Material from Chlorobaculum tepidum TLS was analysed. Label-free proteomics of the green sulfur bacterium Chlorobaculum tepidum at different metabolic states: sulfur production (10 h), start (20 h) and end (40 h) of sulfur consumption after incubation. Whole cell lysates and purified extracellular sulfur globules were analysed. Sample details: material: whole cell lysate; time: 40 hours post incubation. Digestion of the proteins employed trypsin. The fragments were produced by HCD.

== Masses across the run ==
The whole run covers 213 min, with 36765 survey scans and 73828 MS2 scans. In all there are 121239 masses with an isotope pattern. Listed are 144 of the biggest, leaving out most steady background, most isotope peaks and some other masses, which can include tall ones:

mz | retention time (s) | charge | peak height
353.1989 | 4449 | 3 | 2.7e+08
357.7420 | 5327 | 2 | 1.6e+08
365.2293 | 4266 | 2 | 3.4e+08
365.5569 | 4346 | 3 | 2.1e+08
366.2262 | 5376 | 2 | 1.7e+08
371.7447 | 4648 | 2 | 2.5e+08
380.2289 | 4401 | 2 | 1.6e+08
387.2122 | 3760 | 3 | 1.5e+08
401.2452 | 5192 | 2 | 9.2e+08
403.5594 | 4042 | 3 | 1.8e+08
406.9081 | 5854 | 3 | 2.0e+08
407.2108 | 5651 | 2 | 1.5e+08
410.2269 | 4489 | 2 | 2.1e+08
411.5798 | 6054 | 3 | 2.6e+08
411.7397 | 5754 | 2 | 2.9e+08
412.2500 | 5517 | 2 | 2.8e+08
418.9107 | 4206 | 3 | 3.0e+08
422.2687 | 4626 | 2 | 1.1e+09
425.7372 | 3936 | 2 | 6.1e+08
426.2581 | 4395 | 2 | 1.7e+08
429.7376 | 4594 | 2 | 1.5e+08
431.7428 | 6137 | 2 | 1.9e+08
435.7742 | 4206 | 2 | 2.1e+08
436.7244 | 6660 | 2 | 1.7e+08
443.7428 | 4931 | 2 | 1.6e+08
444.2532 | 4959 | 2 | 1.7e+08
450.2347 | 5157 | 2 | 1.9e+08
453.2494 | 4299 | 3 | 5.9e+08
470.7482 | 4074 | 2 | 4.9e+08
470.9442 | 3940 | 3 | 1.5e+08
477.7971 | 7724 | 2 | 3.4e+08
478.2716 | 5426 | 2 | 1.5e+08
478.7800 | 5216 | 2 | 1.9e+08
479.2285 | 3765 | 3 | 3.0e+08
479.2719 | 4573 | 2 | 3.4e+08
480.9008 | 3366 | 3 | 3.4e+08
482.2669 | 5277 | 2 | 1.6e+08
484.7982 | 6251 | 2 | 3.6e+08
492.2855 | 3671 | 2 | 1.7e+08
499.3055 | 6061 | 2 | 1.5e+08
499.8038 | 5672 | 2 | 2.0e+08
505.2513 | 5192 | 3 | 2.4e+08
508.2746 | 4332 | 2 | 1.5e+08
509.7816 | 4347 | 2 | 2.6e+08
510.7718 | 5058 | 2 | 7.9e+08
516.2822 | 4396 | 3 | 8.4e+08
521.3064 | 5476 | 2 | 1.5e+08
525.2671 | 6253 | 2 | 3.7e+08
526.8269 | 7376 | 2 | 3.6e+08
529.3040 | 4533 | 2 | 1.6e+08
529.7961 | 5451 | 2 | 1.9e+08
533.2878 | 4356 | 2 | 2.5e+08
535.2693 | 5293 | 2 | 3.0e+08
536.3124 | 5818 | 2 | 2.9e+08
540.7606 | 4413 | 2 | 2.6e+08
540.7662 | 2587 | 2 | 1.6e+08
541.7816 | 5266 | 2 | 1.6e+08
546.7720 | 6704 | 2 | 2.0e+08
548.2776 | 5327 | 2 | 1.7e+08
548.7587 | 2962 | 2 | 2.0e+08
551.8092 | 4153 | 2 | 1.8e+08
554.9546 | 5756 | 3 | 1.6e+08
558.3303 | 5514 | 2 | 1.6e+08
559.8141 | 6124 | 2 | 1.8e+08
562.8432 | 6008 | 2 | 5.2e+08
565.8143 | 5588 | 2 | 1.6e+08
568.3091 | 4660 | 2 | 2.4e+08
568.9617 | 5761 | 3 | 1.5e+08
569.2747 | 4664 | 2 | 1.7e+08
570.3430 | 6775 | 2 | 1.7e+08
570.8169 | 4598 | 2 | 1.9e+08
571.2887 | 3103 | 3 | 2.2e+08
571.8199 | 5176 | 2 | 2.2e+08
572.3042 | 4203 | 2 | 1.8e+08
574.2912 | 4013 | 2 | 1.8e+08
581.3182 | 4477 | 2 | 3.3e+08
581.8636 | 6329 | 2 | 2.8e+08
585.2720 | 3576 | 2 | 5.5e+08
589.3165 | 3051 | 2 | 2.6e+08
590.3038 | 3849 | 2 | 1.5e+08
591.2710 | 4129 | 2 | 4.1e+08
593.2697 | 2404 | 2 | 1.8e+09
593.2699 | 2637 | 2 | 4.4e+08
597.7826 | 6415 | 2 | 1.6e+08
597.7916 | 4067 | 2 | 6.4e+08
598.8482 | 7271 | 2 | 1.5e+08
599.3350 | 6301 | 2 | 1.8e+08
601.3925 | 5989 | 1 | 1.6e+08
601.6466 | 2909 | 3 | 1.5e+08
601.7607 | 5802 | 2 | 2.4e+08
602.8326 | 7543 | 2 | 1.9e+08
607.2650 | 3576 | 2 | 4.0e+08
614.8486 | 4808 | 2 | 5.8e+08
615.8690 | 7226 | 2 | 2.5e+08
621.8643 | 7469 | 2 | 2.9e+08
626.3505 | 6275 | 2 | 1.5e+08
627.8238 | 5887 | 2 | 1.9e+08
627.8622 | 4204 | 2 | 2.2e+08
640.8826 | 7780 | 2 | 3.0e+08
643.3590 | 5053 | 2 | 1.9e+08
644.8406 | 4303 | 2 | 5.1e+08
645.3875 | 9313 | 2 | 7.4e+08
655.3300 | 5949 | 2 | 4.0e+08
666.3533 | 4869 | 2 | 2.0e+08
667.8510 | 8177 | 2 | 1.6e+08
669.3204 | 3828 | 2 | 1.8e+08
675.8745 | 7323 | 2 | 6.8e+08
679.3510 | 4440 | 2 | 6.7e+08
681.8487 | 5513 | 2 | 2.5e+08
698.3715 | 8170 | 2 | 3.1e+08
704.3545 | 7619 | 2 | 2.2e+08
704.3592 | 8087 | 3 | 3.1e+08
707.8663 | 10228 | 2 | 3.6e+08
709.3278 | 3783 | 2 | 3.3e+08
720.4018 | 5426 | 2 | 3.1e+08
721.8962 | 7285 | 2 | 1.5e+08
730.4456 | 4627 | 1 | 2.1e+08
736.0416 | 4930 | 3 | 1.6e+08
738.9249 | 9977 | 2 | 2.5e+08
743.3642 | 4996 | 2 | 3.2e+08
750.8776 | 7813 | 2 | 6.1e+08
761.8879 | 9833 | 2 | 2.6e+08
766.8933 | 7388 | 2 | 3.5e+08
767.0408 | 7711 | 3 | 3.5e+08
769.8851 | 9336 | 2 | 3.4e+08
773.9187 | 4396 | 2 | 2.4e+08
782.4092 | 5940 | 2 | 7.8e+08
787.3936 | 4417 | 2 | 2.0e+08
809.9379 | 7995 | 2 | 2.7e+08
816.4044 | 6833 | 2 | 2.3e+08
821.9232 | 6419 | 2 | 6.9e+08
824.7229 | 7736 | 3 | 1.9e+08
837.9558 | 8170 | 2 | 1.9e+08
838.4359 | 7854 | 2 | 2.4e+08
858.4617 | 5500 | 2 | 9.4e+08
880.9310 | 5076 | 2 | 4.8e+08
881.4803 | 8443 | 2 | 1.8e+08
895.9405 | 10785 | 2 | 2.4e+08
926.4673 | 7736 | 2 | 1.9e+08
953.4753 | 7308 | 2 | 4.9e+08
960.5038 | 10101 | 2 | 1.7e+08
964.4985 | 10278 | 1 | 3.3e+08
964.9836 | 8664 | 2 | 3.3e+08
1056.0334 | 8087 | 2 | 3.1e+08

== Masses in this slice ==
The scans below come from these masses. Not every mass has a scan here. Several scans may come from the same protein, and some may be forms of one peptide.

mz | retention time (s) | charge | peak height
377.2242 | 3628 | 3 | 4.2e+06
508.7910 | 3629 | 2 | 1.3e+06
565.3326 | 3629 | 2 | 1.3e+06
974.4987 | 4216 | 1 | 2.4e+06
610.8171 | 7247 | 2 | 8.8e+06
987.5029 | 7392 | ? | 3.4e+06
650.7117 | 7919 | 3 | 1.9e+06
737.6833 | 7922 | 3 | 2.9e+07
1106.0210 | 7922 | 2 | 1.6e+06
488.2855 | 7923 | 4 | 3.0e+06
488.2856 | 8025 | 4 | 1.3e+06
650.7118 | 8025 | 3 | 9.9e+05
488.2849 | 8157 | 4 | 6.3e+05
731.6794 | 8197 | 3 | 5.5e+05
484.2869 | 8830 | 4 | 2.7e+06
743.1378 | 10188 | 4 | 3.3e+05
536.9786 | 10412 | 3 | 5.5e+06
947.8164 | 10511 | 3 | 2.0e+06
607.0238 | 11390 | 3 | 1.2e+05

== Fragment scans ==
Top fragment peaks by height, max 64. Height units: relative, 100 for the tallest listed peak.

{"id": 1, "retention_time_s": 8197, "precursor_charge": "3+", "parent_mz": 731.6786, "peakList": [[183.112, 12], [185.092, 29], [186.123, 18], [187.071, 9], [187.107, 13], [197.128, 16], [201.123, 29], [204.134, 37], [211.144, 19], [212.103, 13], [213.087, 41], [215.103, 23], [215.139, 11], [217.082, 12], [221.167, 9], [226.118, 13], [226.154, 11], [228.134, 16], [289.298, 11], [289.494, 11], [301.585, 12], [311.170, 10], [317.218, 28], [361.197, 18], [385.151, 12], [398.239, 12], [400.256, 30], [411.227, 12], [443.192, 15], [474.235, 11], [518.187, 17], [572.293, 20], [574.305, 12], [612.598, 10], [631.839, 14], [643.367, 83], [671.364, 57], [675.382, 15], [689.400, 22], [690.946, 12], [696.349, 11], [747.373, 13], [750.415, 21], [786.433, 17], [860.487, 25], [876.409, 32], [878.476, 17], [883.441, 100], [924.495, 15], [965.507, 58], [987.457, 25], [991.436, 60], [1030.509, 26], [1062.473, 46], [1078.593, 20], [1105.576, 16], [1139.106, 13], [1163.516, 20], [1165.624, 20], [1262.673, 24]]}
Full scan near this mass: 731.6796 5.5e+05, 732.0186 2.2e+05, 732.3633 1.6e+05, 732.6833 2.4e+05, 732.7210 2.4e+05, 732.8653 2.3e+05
ID: FGRPNVPDFTADED[-18.0106]GFEIGK (prob. 0.50) / FGRPNVPDFTADEDGFE[-18.0106]IGK (prob. 0.30)
The doubt is over which residue is modified.
From: Transketolase, C-terminal subunit (CT0804, Q8KE86), if the peptide is right
Assignments for the first candidate: 883.441 b8+; 643.367 a6+; 991.436 y9+; 671.364 b6+; 1062.473 y10+; 204.134 y2+; 876.409 y8+; 317.218 y3+; 1030.509 b9+; 572.293 b5+; 1163.516 y11+; 361.197 b3+; 186.123 y2-H2O+; 187.107 y2-NH3+; 747.373 y7+; 311.170 int. PNV

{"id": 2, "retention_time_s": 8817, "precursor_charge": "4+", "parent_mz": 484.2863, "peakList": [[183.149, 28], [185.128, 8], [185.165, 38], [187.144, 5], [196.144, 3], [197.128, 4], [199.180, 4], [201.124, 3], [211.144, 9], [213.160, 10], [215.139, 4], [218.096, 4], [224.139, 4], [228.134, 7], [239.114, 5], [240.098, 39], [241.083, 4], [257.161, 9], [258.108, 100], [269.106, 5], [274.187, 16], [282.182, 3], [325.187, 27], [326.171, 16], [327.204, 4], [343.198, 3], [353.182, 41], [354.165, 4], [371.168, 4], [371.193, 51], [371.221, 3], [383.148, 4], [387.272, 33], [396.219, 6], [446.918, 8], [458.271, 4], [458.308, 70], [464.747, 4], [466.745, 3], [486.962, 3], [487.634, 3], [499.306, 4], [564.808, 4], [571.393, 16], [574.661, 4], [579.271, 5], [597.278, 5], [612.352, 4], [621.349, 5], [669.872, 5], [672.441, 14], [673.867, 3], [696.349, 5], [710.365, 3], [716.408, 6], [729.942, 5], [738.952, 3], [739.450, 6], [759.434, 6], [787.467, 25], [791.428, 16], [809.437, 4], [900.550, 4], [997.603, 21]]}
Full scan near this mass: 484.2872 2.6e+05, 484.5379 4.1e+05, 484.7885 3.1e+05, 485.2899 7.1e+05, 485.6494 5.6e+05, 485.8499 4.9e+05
ID: VINMHTIKPIDTLAIVR (prob. 0.99)
From: Transketolase, C-terminal subunit (CT0804, Q8KE86)
Assignments: 458.308 y4+; 185.165 a2+; 387.272 y3+; 183.149 int. PI-CO; 787.467 y7+; 997.603 y9+; 274.187 y2+; 571.393 y5+; 326.171 int. PID; 791.428 b7-H2O+; 672.441 y6+; 213.160 b2+; 211.144 int. PI; 257.161 y2-NH3+; 185.128 int. LA; 228.134 int. IN; 396.219 b7-H2O++; 729.942 y13-H2O++; 269.106 int. MH; 187.144 int. TI-CO; 239.114 int. HT; 696.349 b6+; 612.352 y16+++; 215.139 int. TI; 197.128 int. TI-H2O; 327.204 b3+; 499.306 y9++; 383.148 int. NMH; 574.661 y15+++; 809.437 b7+; 900.550 y8+; 673.867 b12-NH3++; 738.952 y13++

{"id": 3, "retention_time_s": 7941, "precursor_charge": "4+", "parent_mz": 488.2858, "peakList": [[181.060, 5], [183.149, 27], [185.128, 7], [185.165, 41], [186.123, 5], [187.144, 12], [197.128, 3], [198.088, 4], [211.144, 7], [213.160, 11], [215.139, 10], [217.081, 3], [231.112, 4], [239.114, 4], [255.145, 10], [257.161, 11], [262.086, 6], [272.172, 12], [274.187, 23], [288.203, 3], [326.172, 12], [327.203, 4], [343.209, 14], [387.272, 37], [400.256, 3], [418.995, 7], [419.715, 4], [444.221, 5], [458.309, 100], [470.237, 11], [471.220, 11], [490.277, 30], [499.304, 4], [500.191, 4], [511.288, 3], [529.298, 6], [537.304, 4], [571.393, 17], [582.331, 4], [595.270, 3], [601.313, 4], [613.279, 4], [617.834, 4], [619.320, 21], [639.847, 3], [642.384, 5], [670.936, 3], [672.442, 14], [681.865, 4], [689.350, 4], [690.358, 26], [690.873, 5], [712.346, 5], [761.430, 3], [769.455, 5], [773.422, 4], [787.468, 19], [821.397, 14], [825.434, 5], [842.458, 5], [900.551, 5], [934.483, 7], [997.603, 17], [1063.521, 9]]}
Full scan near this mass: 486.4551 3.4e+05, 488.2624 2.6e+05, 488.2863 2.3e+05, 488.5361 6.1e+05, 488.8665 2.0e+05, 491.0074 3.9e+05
Relative to scan 2, this peptide measures about 16.00 Da heavier. Shared peaks include that scan's y3+, y4+, y5+, y6+, y7+, y8+, y9+ and y9++. Moved by the same mass: that scan's b6+ to 712.346, b7+ to 825.434.
ID: VINM[+15.9949]HTIKPIDTLAIVR (prob. 0.99)
From: Transketolase, C-terminal subunit (CT0804, Q8KE86)
Assignments: 458.309 y4+; 185.165 a2+; 387.272 y3+; 183.149 int. PI-CO; 274.187 y2+; 787.468 y7+; 997.603 y9+; 571.393 y5+; 672.442 y6+; 326.172 int. PID; 257.161 y2-NH3+; 213.160 b2+; 211.144 int. PI; 185.128 int. LA; 262.086 int. NM[+15.9949]; 825.434 b7+; 900.551 y8+; 712.346 b6+; 769.455 y7-H2O+; 499.304 y9++; 327.203 b3+; 681.865 b12-NH3++; 773.422 b14-H2O++; 582.331 b10++; 239.114 int. HT; 500.191 int. NM[+15.9949]HT; 639.847 b11++; 217.081 int. DT; 761.430 b7-CH4SO+
Looks chimeric with: LTGKEIMAEFAPR, charge 3, m/z 488.26; its peaks: 215.139 b2+; 272.172 y2+; 343.209 y3+; 400.256 b4+; 490.277 y4+; 529.298 b5+; 619.320 y5+; 642.384 b6+; 690.358 y6+; 821.397 y7+; 934.483 y8+; 1063.521 y9+

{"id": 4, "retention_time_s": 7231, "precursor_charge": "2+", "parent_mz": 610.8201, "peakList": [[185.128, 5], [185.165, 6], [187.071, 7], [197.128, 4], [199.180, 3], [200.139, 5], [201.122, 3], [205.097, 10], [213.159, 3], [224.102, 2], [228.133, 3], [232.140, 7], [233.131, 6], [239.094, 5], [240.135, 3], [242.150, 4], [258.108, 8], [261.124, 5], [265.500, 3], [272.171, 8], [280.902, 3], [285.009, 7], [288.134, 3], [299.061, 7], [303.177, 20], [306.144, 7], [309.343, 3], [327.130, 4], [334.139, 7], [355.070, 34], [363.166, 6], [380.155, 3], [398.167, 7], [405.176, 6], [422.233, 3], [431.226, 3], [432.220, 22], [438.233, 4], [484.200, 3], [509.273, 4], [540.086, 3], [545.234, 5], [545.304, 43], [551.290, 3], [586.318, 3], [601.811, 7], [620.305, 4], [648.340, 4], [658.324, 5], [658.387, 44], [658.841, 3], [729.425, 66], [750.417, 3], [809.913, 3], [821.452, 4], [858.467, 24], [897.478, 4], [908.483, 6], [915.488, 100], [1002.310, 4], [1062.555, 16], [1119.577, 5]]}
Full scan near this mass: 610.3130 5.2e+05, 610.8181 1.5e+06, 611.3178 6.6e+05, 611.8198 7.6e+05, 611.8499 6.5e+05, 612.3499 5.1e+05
ID: TGFGEALLEAGR (prob. 0.99)
From: Transketolase, C-terminal subunit (CT0804, Q8KE86)
Assignments: 915.488 y9+; 729.425 y7+; 658.387 y6+; 545.304 y5+; 858.467 y8+; 432.220 y4+; 303.177 y3+; 1062.555 y10+; 205.097 int. GF; 258.108 int. GEA; 306.144 b3+; 601.811 precursor-H2O++; 187.071 int. GE; 334.139 int. FGE; 232.140 y2+; 405.176 int. FGEA; 363.166 b4+; 185.128 int. AL; 658.324 b7-H2O+; 1119.577 y11+; 545.234 b6-H2O+; 897.478 y9-H2O+; 551.290 y11-H2O++; 288.134 b3-H2O+

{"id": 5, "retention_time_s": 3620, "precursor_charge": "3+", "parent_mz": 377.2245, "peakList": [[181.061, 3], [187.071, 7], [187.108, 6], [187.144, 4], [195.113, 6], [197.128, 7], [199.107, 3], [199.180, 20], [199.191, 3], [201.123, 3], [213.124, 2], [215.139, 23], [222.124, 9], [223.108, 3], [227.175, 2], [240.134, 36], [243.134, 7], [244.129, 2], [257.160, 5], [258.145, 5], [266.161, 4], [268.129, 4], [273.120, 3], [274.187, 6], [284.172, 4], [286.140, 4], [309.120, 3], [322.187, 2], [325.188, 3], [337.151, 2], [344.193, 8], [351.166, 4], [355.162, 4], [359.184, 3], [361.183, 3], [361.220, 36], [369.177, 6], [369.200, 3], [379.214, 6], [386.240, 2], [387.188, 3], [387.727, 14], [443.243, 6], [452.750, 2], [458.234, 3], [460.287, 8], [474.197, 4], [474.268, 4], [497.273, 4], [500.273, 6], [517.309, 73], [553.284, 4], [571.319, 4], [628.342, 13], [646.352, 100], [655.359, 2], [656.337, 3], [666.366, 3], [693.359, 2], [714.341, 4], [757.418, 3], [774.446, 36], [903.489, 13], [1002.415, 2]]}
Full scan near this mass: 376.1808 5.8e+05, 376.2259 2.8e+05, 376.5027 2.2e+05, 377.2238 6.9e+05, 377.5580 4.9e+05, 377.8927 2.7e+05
ID: ILEKEGVSVR (prob. 0.99)
From: Transketolase, C-terminal subunit (CT0804, Q8KE86)
Assignments: 646.352 y6+; 517.309 y5+; 240.134 int. EK-H2O; 361.220 y3+; 774.446 y7+; 215.139 int. LE-CO; 199.180 a2+; 387.727 y7++; 628.342 y6-H2O+; 903.489 y8+; 344.193 y3-NH3+; 460.287 y4+; 243.134 int. LE; 187.071 int. EG; 369.177 int. EKE-H2O; 274.187 y2+; 379.214 y7-NH3++; 443.243 y8-H2O++; 500.273 int. LEKE; 187.108 int. VS; 258.145 int. EK; 257.160 y2-NH3+; 286.140 int. EGV; 268.129 int. EGV-H2O; 757.418 y7-NH3+; 387.188 int. EKE; 227.175 b2+; 244.129 int. GVS

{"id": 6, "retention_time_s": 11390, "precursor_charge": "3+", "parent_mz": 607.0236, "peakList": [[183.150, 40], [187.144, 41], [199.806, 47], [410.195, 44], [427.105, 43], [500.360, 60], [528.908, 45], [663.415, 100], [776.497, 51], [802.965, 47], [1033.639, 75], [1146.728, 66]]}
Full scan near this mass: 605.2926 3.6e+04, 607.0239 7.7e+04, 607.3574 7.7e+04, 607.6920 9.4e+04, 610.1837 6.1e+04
ID: LTTEDILEKIYLVLR (prob. 0.90)
From: Transketolase, C-terminal subunit (CT0804, Q8KE86)
Assignments: 663.415 y5+; 1033.639 y8+; 1146.728 y9+; 500.360 y4+; 776.497 y6+; 802.965 y13++; 187.144 a2+

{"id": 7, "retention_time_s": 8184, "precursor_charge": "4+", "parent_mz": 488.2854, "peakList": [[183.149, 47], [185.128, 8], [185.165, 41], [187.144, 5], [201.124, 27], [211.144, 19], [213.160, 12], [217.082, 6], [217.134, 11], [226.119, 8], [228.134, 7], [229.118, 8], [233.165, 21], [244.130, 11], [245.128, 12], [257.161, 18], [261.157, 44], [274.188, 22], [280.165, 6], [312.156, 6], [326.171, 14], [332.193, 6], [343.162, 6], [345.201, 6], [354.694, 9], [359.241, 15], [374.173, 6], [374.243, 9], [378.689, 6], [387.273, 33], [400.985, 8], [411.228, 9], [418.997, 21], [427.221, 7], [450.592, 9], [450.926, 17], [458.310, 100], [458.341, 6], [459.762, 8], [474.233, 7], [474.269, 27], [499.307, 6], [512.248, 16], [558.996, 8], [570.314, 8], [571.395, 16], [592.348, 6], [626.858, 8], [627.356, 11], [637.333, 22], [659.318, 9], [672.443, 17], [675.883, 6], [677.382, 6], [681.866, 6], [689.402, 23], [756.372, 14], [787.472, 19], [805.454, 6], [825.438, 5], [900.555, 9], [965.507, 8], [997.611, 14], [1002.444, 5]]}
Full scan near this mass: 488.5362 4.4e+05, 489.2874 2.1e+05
Same precursor as scan 3, but 4 min later. Shared peaks include scan 3's y3+, y4+, y5+, y6+, y7+, y8+, y9+ and y9++.
ID: VINM[+15.9949]HTIKPIDTLAIVR (prob. 0.99)
From: Transketolase, C-terminal subunit (CT0804, Q8KE86)
Assignments: 458.310 y4+; 185.165 a2+; 387.273 y3+; 274.188 y2+; 787.472 y7+; 257.161 y2-NH3+; 672.443 y6+; 571.395 y5+; 326.171 int. PID; 997.611 y9+; 213.160 b2+; 900.555 y8+; 427.221 int. PIDT; 499.307 y9++; 681.866 b12-NH3++; 825.438 b7+

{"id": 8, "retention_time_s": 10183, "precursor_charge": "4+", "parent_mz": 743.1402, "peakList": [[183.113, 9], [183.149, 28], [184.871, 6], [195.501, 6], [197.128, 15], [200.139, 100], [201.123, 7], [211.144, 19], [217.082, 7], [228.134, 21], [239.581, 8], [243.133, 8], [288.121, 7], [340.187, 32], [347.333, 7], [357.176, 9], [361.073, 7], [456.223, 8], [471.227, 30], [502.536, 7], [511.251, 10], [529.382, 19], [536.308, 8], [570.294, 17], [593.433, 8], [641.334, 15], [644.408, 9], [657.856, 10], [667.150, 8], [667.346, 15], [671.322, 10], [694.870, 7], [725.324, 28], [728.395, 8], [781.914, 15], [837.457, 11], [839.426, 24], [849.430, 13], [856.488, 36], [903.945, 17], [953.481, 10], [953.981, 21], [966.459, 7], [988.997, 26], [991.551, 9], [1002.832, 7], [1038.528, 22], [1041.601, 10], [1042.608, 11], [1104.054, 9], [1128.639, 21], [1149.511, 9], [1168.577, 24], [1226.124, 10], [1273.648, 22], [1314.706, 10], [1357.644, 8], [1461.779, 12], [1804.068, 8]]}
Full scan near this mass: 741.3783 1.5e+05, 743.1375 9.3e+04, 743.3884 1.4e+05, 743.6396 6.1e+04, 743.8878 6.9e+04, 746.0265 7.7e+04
ID: NIPVPIEMVAVEDTFGESGKPDDLLRK (prob. 0.99)
From: Transketolase, C-terminal subunit (CT0804, Q8KE86)
Assignments: 200.139 a2+; 856.488 y7+; 340.187 int. PIE; 471.227 int. PIEM; 183.149 int. IP-CO; 988.997 y18++; 839.426 y15++; 1168.577 y21++; 1273.648 y23++; 1038.528 y19++; 953.981 y17++ 13C; 228.134 b2+; 1128.639 y10+; 529.382 y4+; 211.144 int. IP; 903.945 y16++; 570.294 int. PIEMV; 197.128 int. PV; 667.346 int. PVPIEM; 781.914 y14++; 641.334 int. PIEMVA; 849.430 y23+++; 1461.779 y13+; 1042.608 y9+ 13C; 1041.601 y9+; 657.856 y12++; 953.481 y17++; 1314.706 y12+; 1104.054 y20++; 644.408 y5+; 536.308 int. PVPIE; 243.133 int. IE; 217.082 int. DT

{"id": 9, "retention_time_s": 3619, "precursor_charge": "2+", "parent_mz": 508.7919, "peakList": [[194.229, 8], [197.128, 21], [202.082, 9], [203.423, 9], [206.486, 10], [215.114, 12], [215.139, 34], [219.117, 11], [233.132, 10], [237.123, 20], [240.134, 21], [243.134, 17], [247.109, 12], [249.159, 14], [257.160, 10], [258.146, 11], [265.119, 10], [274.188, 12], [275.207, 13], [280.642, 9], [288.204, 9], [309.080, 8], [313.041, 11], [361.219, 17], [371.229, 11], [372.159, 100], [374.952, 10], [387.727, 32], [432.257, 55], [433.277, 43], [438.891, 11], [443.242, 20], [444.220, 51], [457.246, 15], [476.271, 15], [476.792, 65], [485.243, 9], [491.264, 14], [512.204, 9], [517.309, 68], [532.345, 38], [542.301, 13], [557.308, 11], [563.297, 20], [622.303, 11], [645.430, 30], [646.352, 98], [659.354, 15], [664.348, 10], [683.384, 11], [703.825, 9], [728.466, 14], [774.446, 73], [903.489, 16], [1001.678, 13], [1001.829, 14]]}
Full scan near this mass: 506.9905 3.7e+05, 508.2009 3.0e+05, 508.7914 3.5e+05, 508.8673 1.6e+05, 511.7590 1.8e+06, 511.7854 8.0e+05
Relative to scan 5, the neutral mass is about 113.08 Da lighter. The two peak together, so the shorter may have broken off the longer in the ion source. Recurring here: scan 5's y2+, y3+, y5+, y6+, y7+, y7++ and y8+.
ID: LEKEGVSVR (prob. 0.99)
From: Transketolase, C-terminal subunit (CT0804, Q8KE86)
Assignments: 646.352 y6+; 774.446 y7+; 517.309 y5+; 215.139 a2+; 387.727 y7++; 443.242 y8-H2O++; 361.219 y3+; 243.134 b2+; 903.489 y8+; 274.188 y2+; 371.229 b3+; 257.160 y2-NH3+

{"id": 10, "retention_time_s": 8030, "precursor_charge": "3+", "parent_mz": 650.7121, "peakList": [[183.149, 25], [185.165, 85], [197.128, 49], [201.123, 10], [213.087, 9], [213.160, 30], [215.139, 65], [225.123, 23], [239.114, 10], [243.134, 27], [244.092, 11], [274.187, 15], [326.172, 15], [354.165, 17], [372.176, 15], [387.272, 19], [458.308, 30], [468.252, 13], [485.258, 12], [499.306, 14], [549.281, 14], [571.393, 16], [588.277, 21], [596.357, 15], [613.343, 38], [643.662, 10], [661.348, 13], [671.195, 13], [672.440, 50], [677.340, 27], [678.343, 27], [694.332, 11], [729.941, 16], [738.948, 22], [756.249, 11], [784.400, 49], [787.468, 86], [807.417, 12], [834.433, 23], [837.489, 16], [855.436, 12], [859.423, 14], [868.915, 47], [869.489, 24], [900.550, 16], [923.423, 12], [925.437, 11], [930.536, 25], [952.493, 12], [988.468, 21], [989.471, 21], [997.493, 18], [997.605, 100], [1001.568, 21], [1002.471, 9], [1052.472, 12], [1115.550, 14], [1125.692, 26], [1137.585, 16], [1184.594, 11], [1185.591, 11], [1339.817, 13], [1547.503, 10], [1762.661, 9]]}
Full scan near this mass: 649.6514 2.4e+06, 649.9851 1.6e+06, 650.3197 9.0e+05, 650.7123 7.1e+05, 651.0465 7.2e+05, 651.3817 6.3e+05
The same neutral mass as scan 3, at another charge. Shared peaks include that scan's y3+, y4+, y5+, y6+, y7+, y8+, y9+ and y9++.
ID: VINM[+15.9949]HTIKPIDTLAIVR (prob. 0.99)
From: Transketolase, C-terminal subunit (CT0804, Q8KE86)
Assignments: 997.605 y9+; 787.468 y7+; 185.165 a2+; 215.139 int. TI; 672.440 y6+; 197.128 int. TI-H2O; 458.308 y4+; 213.160 b2+; 1125.692 y10+; 869.489 y15++; 738.948 y13++; 387.272 y3+; 571.393 y5+; 729.941 y13-H2O++; 900.550 y8+; 837.489 y15-CH4SO++; 326.172 int. PID; 274.187 y2+; 499.306 y9++; 807.417 b7-H2O+; 694.332 b6-H2O+; 239.114 int. HT

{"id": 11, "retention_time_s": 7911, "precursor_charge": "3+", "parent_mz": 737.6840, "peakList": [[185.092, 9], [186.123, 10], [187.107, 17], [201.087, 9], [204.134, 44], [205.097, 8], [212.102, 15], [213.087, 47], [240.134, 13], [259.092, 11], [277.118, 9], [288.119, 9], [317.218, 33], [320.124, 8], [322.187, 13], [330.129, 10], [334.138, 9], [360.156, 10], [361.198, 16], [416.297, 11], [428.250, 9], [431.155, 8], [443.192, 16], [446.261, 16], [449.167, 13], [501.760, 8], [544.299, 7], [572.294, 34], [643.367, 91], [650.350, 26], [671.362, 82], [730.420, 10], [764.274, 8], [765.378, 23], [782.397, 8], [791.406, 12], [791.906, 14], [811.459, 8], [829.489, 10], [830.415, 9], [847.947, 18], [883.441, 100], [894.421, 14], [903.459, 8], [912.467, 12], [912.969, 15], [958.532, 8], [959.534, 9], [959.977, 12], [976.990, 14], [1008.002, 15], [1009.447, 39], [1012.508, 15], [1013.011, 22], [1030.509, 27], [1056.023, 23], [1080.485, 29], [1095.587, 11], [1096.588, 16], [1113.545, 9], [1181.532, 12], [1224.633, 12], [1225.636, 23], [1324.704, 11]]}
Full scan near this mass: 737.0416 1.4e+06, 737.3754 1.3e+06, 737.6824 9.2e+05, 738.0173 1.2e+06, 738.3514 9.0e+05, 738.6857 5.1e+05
ID: FGRPNVPDFTADEDGFEIGK (prob. 0.99)
From: Transketolase, C-terminal subunit (CT0804, Q8KE86)
Assignments: 883.441 b8+; 643.367 a6+; 671.362 b6+; 213.087 int. PD; 204.134 y2+; 1009.447 y9+; 572.294 b5+; 317.218 y3+; 1080.485 y10+; 1030.509 b9+; 650.350 y6+; 765.378 y7+; 187.107 y2-NH3+; 361.198 b3+; 446.261 y4+; 212.102 int. PN; 1012.508 b9-H2O+; 894.421 y8+; 449.167 int. EDGF; 1181.532 y11+; 360.156 int. PDF; 186.123 y2-H2O+; 334.138 int. GFE; 428.250 y4-H2O+; 277.118 int. FE; 1113.545 b10-H2O+; 288.119 int. TAD; 185.092 int. PD-CO; 205.097 b2+; 320.124 int. DGF; 544.299 a5+
Looks chimeric with: VSAEELEQVEHEVNAEIRK, charge 3, m/z 737.04; its peaks: 416.297 y3+; 730.420 y6+; 829.489 y7+; 958.532 y8+; 1095.587 y9+; 1224.633 y10+

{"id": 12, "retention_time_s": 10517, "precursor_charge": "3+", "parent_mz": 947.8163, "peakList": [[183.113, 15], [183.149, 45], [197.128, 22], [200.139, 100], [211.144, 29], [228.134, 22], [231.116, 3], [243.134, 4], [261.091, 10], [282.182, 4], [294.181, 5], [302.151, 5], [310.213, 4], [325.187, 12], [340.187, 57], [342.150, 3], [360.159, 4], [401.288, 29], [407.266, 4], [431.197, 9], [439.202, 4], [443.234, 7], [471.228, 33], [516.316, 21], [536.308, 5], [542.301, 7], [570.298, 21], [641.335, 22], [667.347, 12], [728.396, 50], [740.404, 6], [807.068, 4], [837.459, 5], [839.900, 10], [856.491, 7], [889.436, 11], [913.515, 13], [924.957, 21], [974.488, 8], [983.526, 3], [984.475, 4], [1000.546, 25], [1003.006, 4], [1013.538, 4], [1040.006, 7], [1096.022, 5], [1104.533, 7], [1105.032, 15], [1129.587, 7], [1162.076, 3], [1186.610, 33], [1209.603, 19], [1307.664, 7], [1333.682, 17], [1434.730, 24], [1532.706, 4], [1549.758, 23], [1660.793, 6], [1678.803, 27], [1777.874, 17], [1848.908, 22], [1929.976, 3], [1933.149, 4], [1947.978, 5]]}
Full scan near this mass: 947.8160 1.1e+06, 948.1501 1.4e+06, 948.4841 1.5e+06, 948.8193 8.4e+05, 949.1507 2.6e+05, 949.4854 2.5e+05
Relative to scan 8, this peptide measures about 128.10 Da lighter. Recurring here: that scan's b2+. Shifted by that mass: scan 8's y4+ to 401.288 (y3+ here), y5+ to 516.316 (y4+ here), y7+ to 728.396 (y6+ here), y9+ to 913.515 (y8+ here), y10+ to 1000.546 (y9+ here).
ID: NIPVPIEMVAVEDTFGESGKPDDLLR (prob. 0.99)
From: Transketolase, C-terminal subunit (CT0804, Q8KE86)
Assignments: 200.139 a2+; 340.187 int. PIE; 728.396 y6+; 183.149 int. IP-CO; 471.228 int. PIEM; 1186.610 y11+; 211.144 int. IP; 401.288 y3+; 1678.803 y15+; 1000.546 y9+; 1434.730 y13+; 1549.758 y14+; 197.128 int. PV; 641.335 int. PIEMVA; 1848.908 y17+; 228.134 b2+; 516.316 y4+; 570.298 int. PIEMV; 924.957 y17++; 1209.603 y22++; 1777.874 y16+; 1333.682 y12+; 1105.032 y20++ 13C; 913.515 y8+; 325.187 b3+; 667.347 y12++; 889.436 y16++; 839.900 y15++; 261.091 int. EM; 431.197 int. EMVA; 974.488 y18++; 1307.664 y24++; 1104.533 y20++; 1040.006 y19++; 1129.587 y10+; 856.491 y7+; 1660.793 y15-H2O+; 294.181 int. PVP; 536.308 int. PVPIE; 1947.978 y18+; 1096.022 y20-NH3++; 407.266 int. IPVP; 360.159 int. EMV; 243.134 int. IE; 310.213 int. IPV; 983.526 y9-NH3+; 231.116 int. MV; 342.150 int. EMV-H2O; 1929.976 y18-H2O+

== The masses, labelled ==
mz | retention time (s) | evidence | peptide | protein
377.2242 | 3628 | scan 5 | ILEKEGVSVR | Transketolase, C-terminal subunit (Q8KE86)
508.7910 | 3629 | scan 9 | LEKEGVSVR | Transketolase, C-terminal subunit (Q8KE86)
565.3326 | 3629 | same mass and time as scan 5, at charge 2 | ILEKEGVSVR | Transketolase, C-terminal subunit (Q8KE86)
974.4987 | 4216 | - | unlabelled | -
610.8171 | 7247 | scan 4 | TGFGEALLEAGR | Transketolase, C-terminal subunit (Q8KE86)
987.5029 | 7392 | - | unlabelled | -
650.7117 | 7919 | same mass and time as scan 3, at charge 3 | VINM[+15.9949]HTIKPIDTLAIVR | Transketolase, C-terminal subunit (Q8KE86)
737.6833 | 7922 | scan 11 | FGRPNVPDFTADEDGFEIGK | Transketolase, C-terminal subunit (Q8KE86)
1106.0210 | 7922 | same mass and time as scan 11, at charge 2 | FGRPNVPDFTADEDGFEIGK | Transketolase, C-terminal subunit (Q8KE86)
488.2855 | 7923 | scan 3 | VINM[+15.9949]HTIKPIDTLAIVR | Transketolase, C-terminal subunit (Q8KE86)
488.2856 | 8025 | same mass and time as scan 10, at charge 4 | VINM[+15.9949]HTIKPIDTLAIVR | Transketolase, C-terminal subunit (Q8KE86)
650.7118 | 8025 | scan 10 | VINM[+15.9949]HTIKPIDTLAIVR | Transketolase, C-terminal subunit (Q8KE86)
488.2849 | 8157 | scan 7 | VINM[+15.9949]HTIKPIDTLAIVR | Transketolase, C-terminal subunit (Q8KE86)
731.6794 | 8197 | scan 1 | FGRPNVPDFTADED[-18.0106]GFEIGK (uncertain) | Transketolase, C-terminal subunit (Q8KE86), if the peptide is right
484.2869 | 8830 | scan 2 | VINMHTIKPIDTLAIVR | Transketolase, C-terminal subunit (Q8KE86)
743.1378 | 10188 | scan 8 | NIPVPIEMVAVEDTFGESGKPDDLLRK | Transketolase, C-terminal subunit (Q8KE86)
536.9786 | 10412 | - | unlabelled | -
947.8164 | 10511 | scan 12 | NIPVPIEMVAVEDTFGESGKPDDLLR | Transketolase, C-terminal subunit (Q8KE86)
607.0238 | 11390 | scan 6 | LTTEDILEKIYLVLR | Transketolase, C-terminal subunit (Q8KE86)

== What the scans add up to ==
- Scans 2, 3, 4, 5, 6, 7, 8, 9, 10, 11 and 12: 8 peptides of Transketolase, C-terminal subunit (CT0804, Q8KE86). These scans cover residues 23-34, 177-196, 224-250, 281-307 and 310-324 of its 327 residues. Scan 1 may belong here too.